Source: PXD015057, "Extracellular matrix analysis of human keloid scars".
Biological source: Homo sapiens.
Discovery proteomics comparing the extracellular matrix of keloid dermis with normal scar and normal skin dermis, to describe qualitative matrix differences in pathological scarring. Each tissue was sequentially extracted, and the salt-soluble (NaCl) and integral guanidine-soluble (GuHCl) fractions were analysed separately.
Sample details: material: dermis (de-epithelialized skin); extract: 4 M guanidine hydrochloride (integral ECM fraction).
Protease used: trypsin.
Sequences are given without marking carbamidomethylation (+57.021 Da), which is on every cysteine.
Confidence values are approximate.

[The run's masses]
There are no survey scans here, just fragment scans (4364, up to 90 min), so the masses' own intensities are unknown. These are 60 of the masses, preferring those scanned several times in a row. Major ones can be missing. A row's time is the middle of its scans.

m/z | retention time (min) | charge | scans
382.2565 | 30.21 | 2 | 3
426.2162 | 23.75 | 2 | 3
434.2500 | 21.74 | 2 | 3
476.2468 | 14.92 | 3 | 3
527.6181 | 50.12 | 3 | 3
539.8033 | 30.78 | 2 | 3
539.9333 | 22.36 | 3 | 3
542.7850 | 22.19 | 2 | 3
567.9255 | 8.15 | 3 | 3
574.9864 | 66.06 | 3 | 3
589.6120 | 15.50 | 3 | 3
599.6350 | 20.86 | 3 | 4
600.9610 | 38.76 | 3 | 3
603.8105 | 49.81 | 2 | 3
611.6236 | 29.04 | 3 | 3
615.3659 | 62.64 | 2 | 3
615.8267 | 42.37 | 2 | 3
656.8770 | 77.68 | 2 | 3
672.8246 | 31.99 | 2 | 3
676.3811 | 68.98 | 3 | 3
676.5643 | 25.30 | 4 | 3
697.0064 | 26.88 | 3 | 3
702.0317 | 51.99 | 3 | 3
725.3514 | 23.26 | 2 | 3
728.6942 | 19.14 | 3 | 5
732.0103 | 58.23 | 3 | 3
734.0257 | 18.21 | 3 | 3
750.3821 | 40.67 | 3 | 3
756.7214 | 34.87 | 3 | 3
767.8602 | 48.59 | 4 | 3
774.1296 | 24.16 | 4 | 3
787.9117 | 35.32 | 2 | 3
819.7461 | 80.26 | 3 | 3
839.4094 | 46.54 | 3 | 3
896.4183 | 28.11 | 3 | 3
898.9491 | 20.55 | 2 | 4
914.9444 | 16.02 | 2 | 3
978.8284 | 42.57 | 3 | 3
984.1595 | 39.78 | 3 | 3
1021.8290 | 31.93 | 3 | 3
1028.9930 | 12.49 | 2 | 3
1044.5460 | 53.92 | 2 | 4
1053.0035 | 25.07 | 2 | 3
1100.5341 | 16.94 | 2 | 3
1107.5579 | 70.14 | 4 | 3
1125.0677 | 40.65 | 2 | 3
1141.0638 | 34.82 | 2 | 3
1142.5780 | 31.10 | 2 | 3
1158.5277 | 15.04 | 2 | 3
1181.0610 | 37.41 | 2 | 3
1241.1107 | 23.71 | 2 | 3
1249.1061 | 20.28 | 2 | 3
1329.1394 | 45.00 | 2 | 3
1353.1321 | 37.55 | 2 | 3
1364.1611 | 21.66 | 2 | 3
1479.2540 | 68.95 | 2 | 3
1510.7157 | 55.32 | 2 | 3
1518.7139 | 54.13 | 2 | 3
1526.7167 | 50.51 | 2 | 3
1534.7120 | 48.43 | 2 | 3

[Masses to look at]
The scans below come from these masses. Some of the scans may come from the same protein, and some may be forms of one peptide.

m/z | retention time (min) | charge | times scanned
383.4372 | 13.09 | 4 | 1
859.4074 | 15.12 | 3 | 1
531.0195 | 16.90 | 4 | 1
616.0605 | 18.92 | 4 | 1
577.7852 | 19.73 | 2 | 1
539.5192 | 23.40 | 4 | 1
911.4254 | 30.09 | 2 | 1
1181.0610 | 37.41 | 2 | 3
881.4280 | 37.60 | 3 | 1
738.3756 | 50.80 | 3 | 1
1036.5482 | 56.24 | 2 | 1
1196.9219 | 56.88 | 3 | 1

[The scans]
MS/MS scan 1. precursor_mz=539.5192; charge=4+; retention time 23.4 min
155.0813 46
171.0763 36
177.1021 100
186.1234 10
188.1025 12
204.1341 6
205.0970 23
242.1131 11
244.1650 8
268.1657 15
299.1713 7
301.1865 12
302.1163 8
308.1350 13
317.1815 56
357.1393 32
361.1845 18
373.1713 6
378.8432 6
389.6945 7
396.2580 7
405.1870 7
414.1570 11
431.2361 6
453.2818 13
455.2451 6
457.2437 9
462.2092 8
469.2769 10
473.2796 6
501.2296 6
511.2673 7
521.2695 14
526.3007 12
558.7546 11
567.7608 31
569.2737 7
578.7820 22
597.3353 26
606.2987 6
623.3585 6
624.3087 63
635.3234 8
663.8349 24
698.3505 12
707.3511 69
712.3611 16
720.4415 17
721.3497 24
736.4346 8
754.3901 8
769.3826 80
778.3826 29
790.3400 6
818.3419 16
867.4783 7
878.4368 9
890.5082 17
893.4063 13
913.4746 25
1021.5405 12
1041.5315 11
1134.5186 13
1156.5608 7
Assignments: 624.3087 y6 | 317.1815 y3 | 155.0813 b2 | 357.1393 internal P(ox)GAD | 567.7608 y12(2+) | 778.3826 y8 | 361.1845 y7(2+) | 890.5082 b10 | 268.1657 b3 | 453.2818 b5 | 893.4063 y9 | 1134.5186 y12 | 308.1350 internal P(ox)GH | 1021.5405 b11 | 242.1131 internal P(ox)GA | 558.7546 y12-18(2+) | 186.1234 y2-18 | 736.4346 b8 | 302.1163 internal GMP(ox) | 569.2737 internal P(ox)GLPGM | 405.1870 internal PP(ox)GH | 389.6945 y8(2+) | 396.2580 internal PLGK | 299.1713 y3-18 | 204.1341 y2 | 378.8432 y12(3+)
Sequence: GPLGKP(ox)GLPGMP(ox)GADGPP(ox)GHP(ox)GK - weak, 50% or GPLGKPGLP(ox)GMP(ox)GADGPP(ox)GHP(ox)GK - very weak, 20%
Positional isomers that this scan does not fully resolve.
Protein: Collagen alpha-1(V) chain (COL5A1, P20908), if the peptide is right

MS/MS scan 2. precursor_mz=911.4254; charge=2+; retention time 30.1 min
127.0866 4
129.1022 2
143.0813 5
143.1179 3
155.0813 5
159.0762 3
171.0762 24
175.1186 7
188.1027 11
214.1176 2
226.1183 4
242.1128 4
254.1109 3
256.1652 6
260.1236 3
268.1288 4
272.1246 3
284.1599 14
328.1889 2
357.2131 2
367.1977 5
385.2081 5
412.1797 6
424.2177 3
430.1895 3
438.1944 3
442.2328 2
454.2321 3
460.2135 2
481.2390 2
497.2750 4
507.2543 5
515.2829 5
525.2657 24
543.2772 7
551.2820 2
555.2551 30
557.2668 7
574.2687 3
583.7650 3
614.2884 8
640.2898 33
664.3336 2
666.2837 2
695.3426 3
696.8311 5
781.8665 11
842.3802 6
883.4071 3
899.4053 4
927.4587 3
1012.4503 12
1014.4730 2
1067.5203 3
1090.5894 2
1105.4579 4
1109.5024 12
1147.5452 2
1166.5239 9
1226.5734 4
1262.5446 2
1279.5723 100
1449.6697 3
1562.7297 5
Assignments: 1279.5723 y13 | 640.2898 y13(2+) | 555.2551 y11(2+) | 525.2657 b6-18 | 171.0762 internal P(ox)G | 284.1599 internal P(ox)GL | 1012.4503 y10 | 1109.5024 y11 | 781.8665 y16(2+) | 1166.5239 y12 | 614.2884 y6 | 557.2668 y5 | 175.1186 y1 | 543.2772 b6 | 842.3802 y8 | 412.1797 b5-18 | 1562.7297 y16 | 155.0813 internal GP | 385.2081 internal TP(ox)GL | 696.8311 y14(2+) | 143.0813 internal P(ox)G-28 | 515.2829 a6 | 127.0866 internal GP-28 | 268.1288 internal P(ox)GP | 242.1128 b3-18 | 899.4053 y9 | 260.1236 b3 | 254.1109 internal GTP(ox)-18 | 454.2321 internal P(ox)GLP(ox)G | 272.1246 internal GTP(ox) | 159.0762 b2 | 1449.6697 y15 | 583.7650 y12(2+) | 438.1944 internal P(ox)GPP(ox)G | 430.1895 b5 | 1262.5446 y13-17 | 460.2135 y4 | 551.2820 internal P(ox)GLP(ox)GP
Sequence: TGTP(ox)GLP(ox)GPP(ox)GPMGPP(ox)GDR - moderate, 75%
Protein: Collagen alpha-1(XII) chain (COL12A1, Q99715), if the peptide is right

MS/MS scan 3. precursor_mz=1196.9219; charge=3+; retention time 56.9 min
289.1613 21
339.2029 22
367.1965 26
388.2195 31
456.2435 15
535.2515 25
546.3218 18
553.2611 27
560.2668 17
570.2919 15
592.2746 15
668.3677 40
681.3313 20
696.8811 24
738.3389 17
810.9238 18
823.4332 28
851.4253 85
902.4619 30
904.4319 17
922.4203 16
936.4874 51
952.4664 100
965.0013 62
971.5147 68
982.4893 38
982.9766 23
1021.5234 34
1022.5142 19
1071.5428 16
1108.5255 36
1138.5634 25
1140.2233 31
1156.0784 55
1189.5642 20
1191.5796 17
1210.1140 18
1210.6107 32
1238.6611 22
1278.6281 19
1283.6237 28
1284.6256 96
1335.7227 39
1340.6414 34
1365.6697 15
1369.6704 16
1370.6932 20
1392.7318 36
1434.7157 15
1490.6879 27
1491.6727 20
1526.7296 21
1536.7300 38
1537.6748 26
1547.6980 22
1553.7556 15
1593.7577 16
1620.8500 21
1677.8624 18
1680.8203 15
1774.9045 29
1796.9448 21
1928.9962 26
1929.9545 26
Assignments: 1284.6256 y28(2+) | 851.4253 b9 | 971.5147 y10 | 965.0013 y21(2+) | 1156.0784 y25(2+) | 936.4874 y20(2+) | 668.3677 y14(2+) | 1335.7227 y14 | 1392.7318 y15 | 1021.5234 b11 | 388.2195 y4 | 1140.2233 y37(3+) | 1774.9045 y19 | 823.4332 a9 | 553.2611 internal P(ox)GPVGE | 1928.9962 y21 | 367.1965 internal P(ox)GPV | 696.8811 y15(2+) | 1238.6611 y13 | 1620.8500 y17 | 1526.7296 y33(2+) | 1022.5142 y22(2+) | 1278.6281 b14 | 1677.8624 y18 | 810.9238 y17(2+) | 560.2668 y6 | 1191.5796 b13 | 1369.6704 y30(2+)
Sequence: GIP(ox)GPVGEQGLP(ox)GSP(ox)GPDGPPGPMGPPGLP(ox)GLKGDSGPK - very weak, 30%
Protein: Collagen alpha-1(V) chain (COL5A1, P20908), if the peptide is right

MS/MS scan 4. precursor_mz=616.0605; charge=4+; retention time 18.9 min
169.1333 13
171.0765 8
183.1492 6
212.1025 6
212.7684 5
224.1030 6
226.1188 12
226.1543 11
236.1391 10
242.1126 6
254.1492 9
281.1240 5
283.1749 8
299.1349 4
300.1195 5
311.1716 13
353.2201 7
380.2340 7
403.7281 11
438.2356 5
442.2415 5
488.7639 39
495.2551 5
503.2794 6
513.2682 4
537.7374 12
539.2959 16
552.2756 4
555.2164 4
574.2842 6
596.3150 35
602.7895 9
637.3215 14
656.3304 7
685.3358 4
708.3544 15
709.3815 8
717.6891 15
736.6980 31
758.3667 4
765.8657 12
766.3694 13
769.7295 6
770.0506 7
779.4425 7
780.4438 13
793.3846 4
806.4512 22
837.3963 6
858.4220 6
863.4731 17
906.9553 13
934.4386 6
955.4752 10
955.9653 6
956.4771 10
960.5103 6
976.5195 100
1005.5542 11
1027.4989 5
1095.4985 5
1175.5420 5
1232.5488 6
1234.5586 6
Assignments: 976.5195 y10 | 488.7639 y10(2+) | 596.3150 y6 | 736.6980 y24(3+) | 806.4512 y8 | 863.4731 y9 | 539.2959 y5 | 717.6891 y23(3+) | 708.3544 y15(2+) | 637.3215 y20(3+) | 906.9553 y19(2+) | 766.3694 y16(2+) 13C | 311.1716 b4 | 765.8657 y16(2+) | 403.7281 y8(2+) | 226.1543 a3 | 955.4752 y20(2+) | 236.1391 b3-18 | 254.1492 b3 | 283.1749 a4 | 171.0765 internal P(ox)G | 656.3304 y21(3+) | 769.7295 y25(3+) | 858.4220 y18(2+) | 242.1126 internal GPS | 224.1030 internal GPS-18 | 495.2551 b6 | 1027.4989 y22(2+) | 442.2415 y4 | 438.2356 internal PVGPS | 552.2756 b7 | 685.3358 y22(3+) | 299.1349 internal GPSG
Sequence: GPVGPSGPPGKDGTSGHP(ox)GPIGPP(ox)GPR - moderate, 70%
Protein: Collagen alpha-1(III) chain (COL3A1, P02461), if the peptide is right

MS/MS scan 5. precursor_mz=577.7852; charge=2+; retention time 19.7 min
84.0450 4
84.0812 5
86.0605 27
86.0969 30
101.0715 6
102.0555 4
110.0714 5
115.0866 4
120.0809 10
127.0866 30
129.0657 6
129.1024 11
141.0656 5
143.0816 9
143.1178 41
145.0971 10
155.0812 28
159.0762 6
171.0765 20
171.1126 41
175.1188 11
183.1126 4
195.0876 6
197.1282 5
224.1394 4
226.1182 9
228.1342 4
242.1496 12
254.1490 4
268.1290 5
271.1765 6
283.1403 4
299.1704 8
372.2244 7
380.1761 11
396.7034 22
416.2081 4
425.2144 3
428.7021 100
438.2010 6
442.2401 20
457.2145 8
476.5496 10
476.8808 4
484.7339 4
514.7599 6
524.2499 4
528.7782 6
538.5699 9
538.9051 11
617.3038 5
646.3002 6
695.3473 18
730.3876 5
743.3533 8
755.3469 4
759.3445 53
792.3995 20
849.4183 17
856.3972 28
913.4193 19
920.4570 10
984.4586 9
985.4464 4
Assignments: 428.7021 y8(2+) | 759.3445 y7 | 143.1178 a2 | 171.1126 b2 | 127.0866 internal GP-28 | 86.0969 L/I immonium | 155.0812 internal GP | 856.3972 y8 | 396.7034 y8-64(2+) | 792.3995 y8-64 | 442.2401 y4 | 171.0765 internal P(ox)G | 913.4193 y9 | 695.3473 y7-64 | 849.4183 y9-64 | 242.1496 b3 | 175.1188 y1 | 380.1761 y7(2+) | 920.4570 y10-64 | 984.4586 y10 | 143.0816 internal P(ox)G-28 | 226.1182 internal AGP | 457.2145 y9(2+) | 299.1704 b4 | 646.3002 y6 | 271.1765 a4 | 101.0715 internal AG-28 | 129.0657 internal AG | 268.1290 internal GPP(ox) | 224.1394 b3-18 | 425.2144 y4-17
Sequence: GLAGPP(ox)GM(ox)P(ox)GPR - moderate, 70%
Protein: Collagen alpha-1(III) chain (COL3A1, P02461), if the peptide is right

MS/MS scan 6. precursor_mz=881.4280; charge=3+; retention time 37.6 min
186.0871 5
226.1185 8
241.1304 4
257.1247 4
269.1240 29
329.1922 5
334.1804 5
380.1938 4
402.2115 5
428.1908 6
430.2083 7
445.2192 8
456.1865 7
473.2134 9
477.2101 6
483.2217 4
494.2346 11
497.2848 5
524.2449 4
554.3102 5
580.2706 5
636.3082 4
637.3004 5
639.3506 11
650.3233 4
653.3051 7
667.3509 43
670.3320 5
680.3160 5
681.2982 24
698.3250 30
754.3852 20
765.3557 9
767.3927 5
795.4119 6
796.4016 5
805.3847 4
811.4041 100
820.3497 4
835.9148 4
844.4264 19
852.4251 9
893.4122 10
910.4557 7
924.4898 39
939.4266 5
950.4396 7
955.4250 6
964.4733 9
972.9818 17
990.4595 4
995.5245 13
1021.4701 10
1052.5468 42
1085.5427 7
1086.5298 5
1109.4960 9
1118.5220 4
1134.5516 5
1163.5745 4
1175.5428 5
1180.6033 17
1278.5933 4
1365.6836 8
Assignments: 811.4041 y9 | 667.3509 y7 | 1052.5468 y12 | 924.4898 y10 | 698.3250 b8 | 269.1240 internal PGN | 681.2982 b8-17 | 754.3852 y8 | 844.4264 y19(2+) | 972.9818 y22(2+) | 1180.6033 y13 | 995.5245 y11 | 494.2346 internal PGNPGA | 473.2134 b5 | 1109.4960 b13 | 964.4733 y22-17(2+) | 445.2192 a5 | 226.1185 internal PGA | 1365.6836 y15 | 456.1865 b5-17 | 1085.5427 y25(2+) | 955.4250 b11 | 334.1804 y7(2+) | 329.1922 y3 | 680.3160 b8-18 | 497.2848 y5 | 186.0871 internal GQ | 767.3927 y17(2+) | 670.3320 a8 | 257.1247 internal QQ | 1163.5745 y13-17 | 483.2217 internal PGAP(ox)GS | 650.3233 y7-17 | 835.9148 y19-17(2+) | 380.1938 internal PGPAG
Sequence: GFPGNPGAP(ox)GSPGPAGQQGAIGSP(ox)GPAGPR - weak, 60% or GFPGNPGAPGSP(ox)GPAGQQGAIGSP(ox)GPAGPR - very weak, 10%
Positional isomers that this scan does not fully resolve.
Protein: Collagen alpha-1(III) chain (COL3A1, P02461), if the peptide is right

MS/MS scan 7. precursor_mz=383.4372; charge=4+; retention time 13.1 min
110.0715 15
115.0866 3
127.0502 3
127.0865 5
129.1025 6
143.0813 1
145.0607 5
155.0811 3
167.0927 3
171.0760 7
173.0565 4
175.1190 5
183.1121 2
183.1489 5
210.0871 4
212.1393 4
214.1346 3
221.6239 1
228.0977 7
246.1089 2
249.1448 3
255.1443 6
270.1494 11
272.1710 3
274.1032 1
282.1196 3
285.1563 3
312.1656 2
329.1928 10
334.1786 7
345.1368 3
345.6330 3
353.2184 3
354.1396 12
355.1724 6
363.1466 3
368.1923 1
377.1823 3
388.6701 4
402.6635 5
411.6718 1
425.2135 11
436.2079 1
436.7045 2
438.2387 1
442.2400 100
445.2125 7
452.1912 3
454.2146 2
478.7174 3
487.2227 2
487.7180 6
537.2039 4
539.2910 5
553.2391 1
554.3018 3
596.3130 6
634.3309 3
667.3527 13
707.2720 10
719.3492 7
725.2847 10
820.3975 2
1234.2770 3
Assignments: 442.2400 y4 | 110.0715 H immonium | 354.1396 b8-18(2+) | 270.1494 y5(2+) | 425.2135 y4-17 | 329.1928 y3 | 725.2847 b8 | 707.2720 b8-18 | 171.0760 internal P(ox)G | 255.1443 y2-17 | 596.3130 y6 | 487.7180 b11-18(2+) | 175.1190 y1 | 145.0607 a2 | 127.0865 internal GP-28 | 539.2910 y5 | 402.6635 b9-18(2+) | 537.2039 b6-18 | 173.0565 b2 | 155.0811 internal GP | 272.1710 y2 | 282.1196 internal SGH | 363.1466 b8(2+) | 312.1656 y3-17 | 246.1089 a3 | 143.0813 internal P(ox)G-28 | 411.6718 b9(2+) | 221.6239 y4(2+) | 274.1032 b3
Sequence: DGTSGHP(ox)GPIGPP(ox)GPR - moderate, 70%
Protein: Collagen alpha-1(III) chain (COL3A1, P02461), if the peptide is right

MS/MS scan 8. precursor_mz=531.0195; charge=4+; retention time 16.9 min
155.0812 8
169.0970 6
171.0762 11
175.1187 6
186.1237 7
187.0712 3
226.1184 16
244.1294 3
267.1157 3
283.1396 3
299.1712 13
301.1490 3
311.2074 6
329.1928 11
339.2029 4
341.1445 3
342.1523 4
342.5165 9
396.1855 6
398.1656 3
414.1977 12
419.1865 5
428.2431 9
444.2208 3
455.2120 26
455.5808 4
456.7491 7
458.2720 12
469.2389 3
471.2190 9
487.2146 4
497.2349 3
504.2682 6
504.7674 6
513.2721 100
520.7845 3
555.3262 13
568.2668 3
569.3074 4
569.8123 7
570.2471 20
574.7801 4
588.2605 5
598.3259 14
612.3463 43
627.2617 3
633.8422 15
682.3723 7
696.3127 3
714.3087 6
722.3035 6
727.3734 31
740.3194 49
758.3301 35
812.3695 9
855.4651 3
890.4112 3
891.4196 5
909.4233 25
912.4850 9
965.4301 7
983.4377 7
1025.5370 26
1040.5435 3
Assignments: 513.2721 y10(2+) | 740.3194 b8-18 | 612.3463 y6 | 758.3301 b8 | 727.3734 y7 | 1025.5370 y10 | 570.2471 b6-18 | 226.1184 internal GPA | 633.8422 y13(2+) | 598.3259 y12(2+) | 555.3262 y5 | 299.1712 internal P(ox)GK | 458.2720 y4 | 414.1977 internal KGDP(ox) | 171.0762 internal P(ox)G | 428.2431 y8(2+) | 342.5165 y10(3+) | 471.2190 internal P(ox)GKDG | 912.4850 y9 | 155.0812 internal GP | 186.1237 internal KG | 965.4301 b11-18 | 983.4377 b11 | 569.8123 y11(2+) | 456.7491 y9(2+) | 682.3723 y14(2+) | 169.0970 internal PA | 175.1187 y1 | 504.7674 y10-18(2+) 13C | 396.1855 internal P(ox)GPAG | 504.2682 y10-18(2+) | 419.1865 b9-18(2+) | 588.2605 b6 | 342.1523 b7-18(2+) | 339.2029 internal PAGL | 283.1396 internal GPAG | 855.4651 y8 | 187.0712 b2 | 244.1294 internal KD | 301.1490 internal KGD
Sequence: EGTKGDP(ox)GPAGLP(ox)GKDGPP(ox)GLR - moderate, 75%
Protein: Collagen alpha-1(V) chain (COL5A1, P20908), if the peptide is right

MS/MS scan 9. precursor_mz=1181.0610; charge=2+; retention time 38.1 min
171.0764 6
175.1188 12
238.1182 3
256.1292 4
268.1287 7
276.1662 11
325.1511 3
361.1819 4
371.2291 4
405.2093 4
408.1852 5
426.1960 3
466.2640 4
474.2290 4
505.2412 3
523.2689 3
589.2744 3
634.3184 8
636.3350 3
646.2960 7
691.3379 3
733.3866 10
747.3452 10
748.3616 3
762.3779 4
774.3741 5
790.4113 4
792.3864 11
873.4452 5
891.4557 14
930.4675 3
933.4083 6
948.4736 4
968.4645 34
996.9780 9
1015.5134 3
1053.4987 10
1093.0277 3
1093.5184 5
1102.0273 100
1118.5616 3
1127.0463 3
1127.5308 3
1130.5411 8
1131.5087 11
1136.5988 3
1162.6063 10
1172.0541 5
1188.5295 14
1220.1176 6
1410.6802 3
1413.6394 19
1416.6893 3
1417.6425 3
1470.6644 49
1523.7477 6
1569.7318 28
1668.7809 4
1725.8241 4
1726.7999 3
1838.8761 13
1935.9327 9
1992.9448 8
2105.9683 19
Assignments: 1102.0273 y23(2+) | 1470.6644 y15 | 968.4645 y20(2+) | 1569.7318 y16 | 2105.9683 y22 | 1413.6394 y14 | 1188.5295 y12 | 891.4557 b10 | 1838.8761 y19 | 175.1188 y1 | 1131.5087 y11 | 792.3864 b9 | 1053.4987 y22(2+) | 747.3452 y7 | 996.9780 y21(2+) | 1935.9327 y20 | 1130.5411 y24(2+) | 1992.9448 y21 | 268.1287 internal GPP(ox) | 646.2960 y6 | 171.0764 internal P(ox)G | 933.4083 y9 | 1093.5184 y23-17(2+) | 1172.0541 prec-18(2+) | 873.4452 b10-18 | 408.1852 b5-18 | 774.3741 b9-18 | 948.4736 b11 | 466.2640 internal PP(ox)GVV | 256.1292 b3 | 361.1819 y3 | 1668.7809 y17 | 1725.8241 y18 | 505.2412 b6-18 | 426.1960 b5 | 589.2744 y5 | 930.4675 b11-18 | 325.1511 internal GPP(ox)G | 238.1182 b3-18 | 1093.0277 y23-18(2+)
Sequence: TGPP(ox)GPP(ox)GVVGPQGPTGETGPMGER - strong, 90%
Protein: Collagen alpha-1(V) chain (COL5A1, P20908)

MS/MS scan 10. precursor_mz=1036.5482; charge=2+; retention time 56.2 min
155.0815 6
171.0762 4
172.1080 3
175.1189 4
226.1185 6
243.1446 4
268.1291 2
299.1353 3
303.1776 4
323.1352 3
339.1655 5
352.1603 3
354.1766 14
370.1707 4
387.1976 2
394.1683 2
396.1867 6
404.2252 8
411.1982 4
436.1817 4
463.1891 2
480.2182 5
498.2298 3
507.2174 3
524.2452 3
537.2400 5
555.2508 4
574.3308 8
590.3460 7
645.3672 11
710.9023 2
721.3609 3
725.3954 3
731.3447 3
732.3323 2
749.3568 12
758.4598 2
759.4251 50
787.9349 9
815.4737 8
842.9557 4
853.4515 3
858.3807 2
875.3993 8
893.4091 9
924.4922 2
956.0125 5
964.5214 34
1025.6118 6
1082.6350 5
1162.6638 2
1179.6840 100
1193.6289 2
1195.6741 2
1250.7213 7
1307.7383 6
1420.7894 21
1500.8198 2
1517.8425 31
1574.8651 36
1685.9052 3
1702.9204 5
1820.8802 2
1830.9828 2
Assignments: 1179.6840 y13 | 759.4251 y17(2+) | 1574.8651 y18 | 964.5214 y22(2+) | 1517.8425 y17 | 1420.7894 y16 | 354.1766 internal PGAQ | 645.3672 y7 | 893.4091 b11 | 787.9349 y18(2+) | 404.2252 y4 | 875.3993 b11-18 | 815.4737 y9 | 574.3308 y6 | 590.3460 y13(2+) | 1250.7213 y14 | 1025.6118 y11 | 1307.7383 y15 | 226.1185 internal PGA | 155.0815 internal PG | 396.1867 internal QGPP(ox) | 1082.6350 y12 | 956.0125 y22-17(2+) | 1702.9204 y19 | 339.1655 internal PP(ox)GA | 537.2400 b7-18 | 480.2182 b6-18 | 171.0762 internal P(ox)G | 303.1776 y3 | 175.1189 y1 | 411.1982 internal PGAQG | 370.1707 b5 | 555.2508 b7 | 842.9557 y19-18(2+) | 498.2298 b6 | 352.1603 b5-18 | 299.1353 b4 | 1685.9052 y19-17 | 710.9023 y16(2+) | 268.1291 internal GPP(ox) | 1830.9828 y21 | 1162.6638 y13-17 | 387.1976 y4-17 | 1500.8198 y17-17
Sequence: GSPGAQGPP(ox)GAPGPLGIAGITGAR - moderate, 75%
Protein: Collagen alpha-1(III) chain (COL3A1, P02461), if the peptide is right

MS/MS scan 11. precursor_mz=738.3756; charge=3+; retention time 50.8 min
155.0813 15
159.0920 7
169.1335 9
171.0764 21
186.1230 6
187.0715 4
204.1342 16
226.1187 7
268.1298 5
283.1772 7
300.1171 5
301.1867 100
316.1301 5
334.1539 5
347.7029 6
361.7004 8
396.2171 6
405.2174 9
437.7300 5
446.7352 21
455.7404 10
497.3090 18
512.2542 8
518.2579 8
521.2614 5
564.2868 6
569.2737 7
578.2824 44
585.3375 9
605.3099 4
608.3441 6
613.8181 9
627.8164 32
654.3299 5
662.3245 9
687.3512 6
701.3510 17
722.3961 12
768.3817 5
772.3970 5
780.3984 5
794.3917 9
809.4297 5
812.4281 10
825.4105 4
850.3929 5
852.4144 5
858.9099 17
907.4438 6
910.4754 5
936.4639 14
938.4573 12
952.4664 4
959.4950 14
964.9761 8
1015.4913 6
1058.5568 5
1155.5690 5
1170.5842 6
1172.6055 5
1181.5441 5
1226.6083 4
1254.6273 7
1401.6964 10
Assignments: 301.1867 y3 | 578.2824 b10(2+) | 627.8164 b11(2+) | 446.7352 b8-18(2+) | 497.3090 y5 | 701.3510 b12(2+) | 858.9099 b14(2+) | 204.1342 y2 | 155.0813 internal PG | 959.4950 y8 | 722.3961 b6 | 455.7404 b8(2+) | 812.4281 y7 | 1401.6964 b12 | 585.3375 b5 | 794.3917 b13(2+) | 405.2174 b7(2+) | 512.2542 b9-18(2+) | 361.7004 b6(2+) | 283.1772 y3-18 | 159.0920 W immonium | 1254.6273 b11 | 569.2737 b10-18(2+) | 186.1230 y2-18 | 907.4438 b15(2+) | 608.3441 y6-18 | 521.2614 b9(2+) | 1172.6055 y10 | 334.1539 internal FW | 850.3929 b14-17(2+) | 1155.5690 b10 | 316.1301 internal WE | 809.4297 b7 | 910.4754 b8
Sequence: LRDVTHSTMNVFWEPVPGK - very strong, 99%
Protein: Collagen alpha-1(XII) chain (COL12A1, Q99715)

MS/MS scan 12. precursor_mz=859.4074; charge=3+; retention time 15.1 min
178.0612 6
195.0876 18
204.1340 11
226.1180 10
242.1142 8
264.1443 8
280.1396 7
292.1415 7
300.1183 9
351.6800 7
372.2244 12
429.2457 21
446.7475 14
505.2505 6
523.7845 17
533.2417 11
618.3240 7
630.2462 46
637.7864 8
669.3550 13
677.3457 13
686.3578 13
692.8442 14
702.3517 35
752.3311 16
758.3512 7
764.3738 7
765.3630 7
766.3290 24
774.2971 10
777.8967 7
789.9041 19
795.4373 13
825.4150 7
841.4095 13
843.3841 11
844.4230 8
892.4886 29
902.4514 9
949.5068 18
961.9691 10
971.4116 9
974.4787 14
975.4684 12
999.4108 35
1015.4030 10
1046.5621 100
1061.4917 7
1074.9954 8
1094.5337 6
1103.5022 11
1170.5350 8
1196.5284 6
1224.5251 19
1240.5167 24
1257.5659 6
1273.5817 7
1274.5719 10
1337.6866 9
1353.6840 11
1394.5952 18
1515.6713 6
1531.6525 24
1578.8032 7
Assignments: 1046.5621 y12 | 892.4886 y10 | 429.2457 y5 | 789.9041 y18(2+) | 949.5068 y11 | 523.7845 y12(2+) | 446.7475 y10(2+) | 974.4787 y23(2+) | 795.4373 y9 | 677.3457 y15(2+) | 372.2244 y4 | 204.1340 y2 | 1353.6840 y15 | 226.1180 internal PGA | 902.4514 y21(2+) | 242.1142 internal GSP | 825.4150 y19(2+) | 292.1415 internal GHP | 1578.8032 y18
Sequence: GDRGENGSPGAPGAP(ox)GHPGPP(ox)GPVGPAGK - very weak, 20% or GDRGENGSPGAP(ox)GAPGHPGPP(ox)GPVGPAGK - very weak, 15%
Positional isomers that this scan does not fully resolve.
Protein: Collagen alpha-1(III) chain (COL3A1, P02461), if the peptide is right

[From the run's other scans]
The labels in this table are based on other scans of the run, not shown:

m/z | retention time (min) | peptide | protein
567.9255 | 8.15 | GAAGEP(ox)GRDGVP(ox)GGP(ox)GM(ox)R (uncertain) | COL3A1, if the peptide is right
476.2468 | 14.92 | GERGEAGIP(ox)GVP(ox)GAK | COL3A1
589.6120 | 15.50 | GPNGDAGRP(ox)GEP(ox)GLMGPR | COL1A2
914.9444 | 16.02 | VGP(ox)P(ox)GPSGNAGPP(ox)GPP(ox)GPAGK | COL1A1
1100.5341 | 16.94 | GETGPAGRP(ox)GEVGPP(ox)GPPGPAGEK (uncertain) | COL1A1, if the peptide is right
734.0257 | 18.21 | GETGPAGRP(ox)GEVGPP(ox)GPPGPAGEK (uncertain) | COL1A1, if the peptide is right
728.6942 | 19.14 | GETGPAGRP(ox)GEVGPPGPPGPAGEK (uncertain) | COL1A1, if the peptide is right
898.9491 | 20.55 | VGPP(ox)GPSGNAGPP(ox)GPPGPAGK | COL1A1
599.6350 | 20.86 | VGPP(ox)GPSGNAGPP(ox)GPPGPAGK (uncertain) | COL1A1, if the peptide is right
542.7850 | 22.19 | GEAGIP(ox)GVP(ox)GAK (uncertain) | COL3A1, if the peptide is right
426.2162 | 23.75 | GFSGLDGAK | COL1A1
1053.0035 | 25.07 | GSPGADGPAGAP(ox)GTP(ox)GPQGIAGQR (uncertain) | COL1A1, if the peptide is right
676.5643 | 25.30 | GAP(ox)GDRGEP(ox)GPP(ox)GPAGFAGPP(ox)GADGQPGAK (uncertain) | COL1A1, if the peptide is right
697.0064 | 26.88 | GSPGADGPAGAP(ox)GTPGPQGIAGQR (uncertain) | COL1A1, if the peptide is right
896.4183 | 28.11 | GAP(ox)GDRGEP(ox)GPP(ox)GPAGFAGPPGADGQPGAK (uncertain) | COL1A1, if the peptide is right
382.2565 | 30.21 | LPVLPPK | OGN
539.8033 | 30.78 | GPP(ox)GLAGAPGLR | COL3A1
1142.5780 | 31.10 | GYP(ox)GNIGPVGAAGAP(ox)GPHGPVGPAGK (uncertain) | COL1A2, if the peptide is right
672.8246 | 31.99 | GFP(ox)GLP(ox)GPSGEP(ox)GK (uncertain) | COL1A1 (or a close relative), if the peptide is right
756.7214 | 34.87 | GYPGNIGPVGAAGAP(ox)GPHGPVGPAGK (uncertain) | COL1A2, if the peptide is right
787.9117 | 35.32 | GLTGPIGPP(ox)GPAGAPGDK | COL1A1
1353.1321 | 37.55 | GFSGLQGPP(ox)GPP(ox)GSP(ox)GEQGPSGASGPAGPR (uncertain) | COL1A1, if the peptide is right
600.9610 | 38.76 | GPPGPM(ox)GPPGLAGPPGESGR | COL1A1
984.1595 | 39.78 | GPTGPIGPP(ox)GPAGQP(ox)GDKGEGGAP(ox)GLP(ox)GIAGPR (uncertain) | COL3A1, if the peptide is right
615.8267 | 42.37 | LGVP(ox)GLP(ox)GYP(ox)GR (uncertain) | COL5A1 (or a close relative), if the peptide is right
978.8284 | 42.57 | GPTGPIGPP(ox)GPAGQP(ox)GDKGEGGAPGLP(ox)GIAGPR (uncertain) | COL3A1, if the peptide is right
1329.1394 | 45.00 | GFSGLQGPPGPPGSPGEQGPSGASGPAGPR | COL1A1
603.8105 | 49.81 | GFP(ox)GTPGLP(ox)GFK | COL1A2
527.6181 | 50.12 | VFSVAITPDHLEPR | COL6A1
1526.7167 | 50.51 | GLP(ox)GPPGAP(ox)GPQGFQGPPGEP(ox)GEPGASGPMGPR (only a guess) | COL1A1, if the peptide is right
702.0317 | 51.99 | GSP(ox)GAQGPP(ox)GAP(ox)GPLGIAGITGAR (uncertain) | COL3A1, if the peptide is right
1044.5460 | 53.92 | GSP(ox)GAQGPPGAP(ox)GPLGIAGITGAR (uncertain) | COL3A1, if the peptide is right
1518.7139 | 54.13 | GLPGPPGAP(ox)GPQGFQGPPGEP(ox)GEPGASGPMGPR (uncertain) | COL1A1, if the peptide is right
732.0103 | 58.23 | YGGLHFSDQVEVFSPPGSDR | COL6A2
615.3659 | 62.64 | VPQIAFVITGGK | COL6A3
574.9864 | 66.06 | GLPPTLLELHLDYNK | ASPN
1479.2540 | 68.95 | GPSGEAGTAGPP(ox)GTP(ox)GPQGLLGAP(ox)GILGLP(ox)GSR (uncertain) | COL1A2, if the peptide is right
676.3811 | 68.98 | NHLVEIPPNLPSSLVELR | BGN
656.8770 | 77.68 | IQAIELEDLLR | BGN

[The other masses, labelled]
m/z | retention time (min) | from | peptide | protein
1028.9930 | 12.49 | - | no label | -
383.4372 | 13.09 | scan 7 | DGTSGHP(ox)GPIGPP(ox)GPR (uncertain) | COL3A1, if the peptide is right
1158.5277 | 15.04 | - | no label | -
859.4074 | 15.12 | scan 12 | GDRGENGSPGAPGAP(ox)GHPGPP(ox)GPVGPAGK (only a guess) | COL3A1, if the peptide is right
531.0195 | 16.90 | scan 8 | EGTKGDP(ox)GPAGLP(ox)GKDGPP(ox)GLR (uncertain) | COL5A1, if the peptide is right
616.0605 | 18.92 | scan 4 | GPVGPSGPPGKDGTSGHP(ox)GPIGPP(ox)GPR (uncertain) | COL3A1, if the peptide is right
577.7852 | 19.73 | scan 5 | GLAGPP(ox)GM(ox)P(ox)GPR (uncertain) | COL3A1, if the peptide is right
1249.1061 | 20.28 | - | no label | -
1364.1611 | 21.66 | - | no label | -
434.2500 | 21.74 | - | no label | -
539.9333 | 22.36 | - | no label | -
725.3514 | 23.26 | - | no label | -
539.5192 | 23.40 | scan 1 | GPLGKP(ox)GLPGMP(ox)GADGPP(ox)GHP(ox)GK (uncertain) | COL5A1, if the peptide is right
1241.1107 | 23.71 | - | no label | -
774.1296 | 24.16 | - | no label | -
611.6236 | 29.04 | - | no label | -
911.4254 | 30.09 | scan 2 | TGTP(ox)GLP(ox)GPP(ox)GPMGPP(ox)GDR (uncertain) | COL12A1, if the peptide is right
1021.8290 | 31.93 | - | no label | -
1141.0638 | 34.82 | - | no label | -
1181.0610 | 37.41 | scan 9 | TGPP(ox)GPP(ox)GVVGPQGPTGETGPMGER | COL5A1
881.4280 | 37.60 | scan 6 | GFPGNPGAP(ox)GSPGPAGQQGAIGSP(ox)GPAGPR (uncertain) | COL3A1, if the peptide is right
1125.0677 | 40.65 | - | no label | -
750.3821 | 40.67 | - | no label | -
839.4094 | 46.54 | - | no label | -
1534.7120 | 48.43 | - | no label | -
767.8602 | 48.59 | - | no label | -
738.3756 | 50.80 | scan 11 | LRDVTHSTMNVFWEPVPGK | COL12A1
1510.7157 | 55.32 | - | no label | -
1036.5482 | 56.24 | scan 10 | GSPGAQGPP(ox)GAPGPLGIAGITGAR (uncertain) | COL3A1, if the peptide is right
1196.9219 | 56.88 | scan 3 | GIP(ox)GPVGEQGLP(ox)GSP(ox)GPDGPPGPMGPPGLP(ox)GLKGDSGPK (only a guess) | COL5A1, if the peptide is right
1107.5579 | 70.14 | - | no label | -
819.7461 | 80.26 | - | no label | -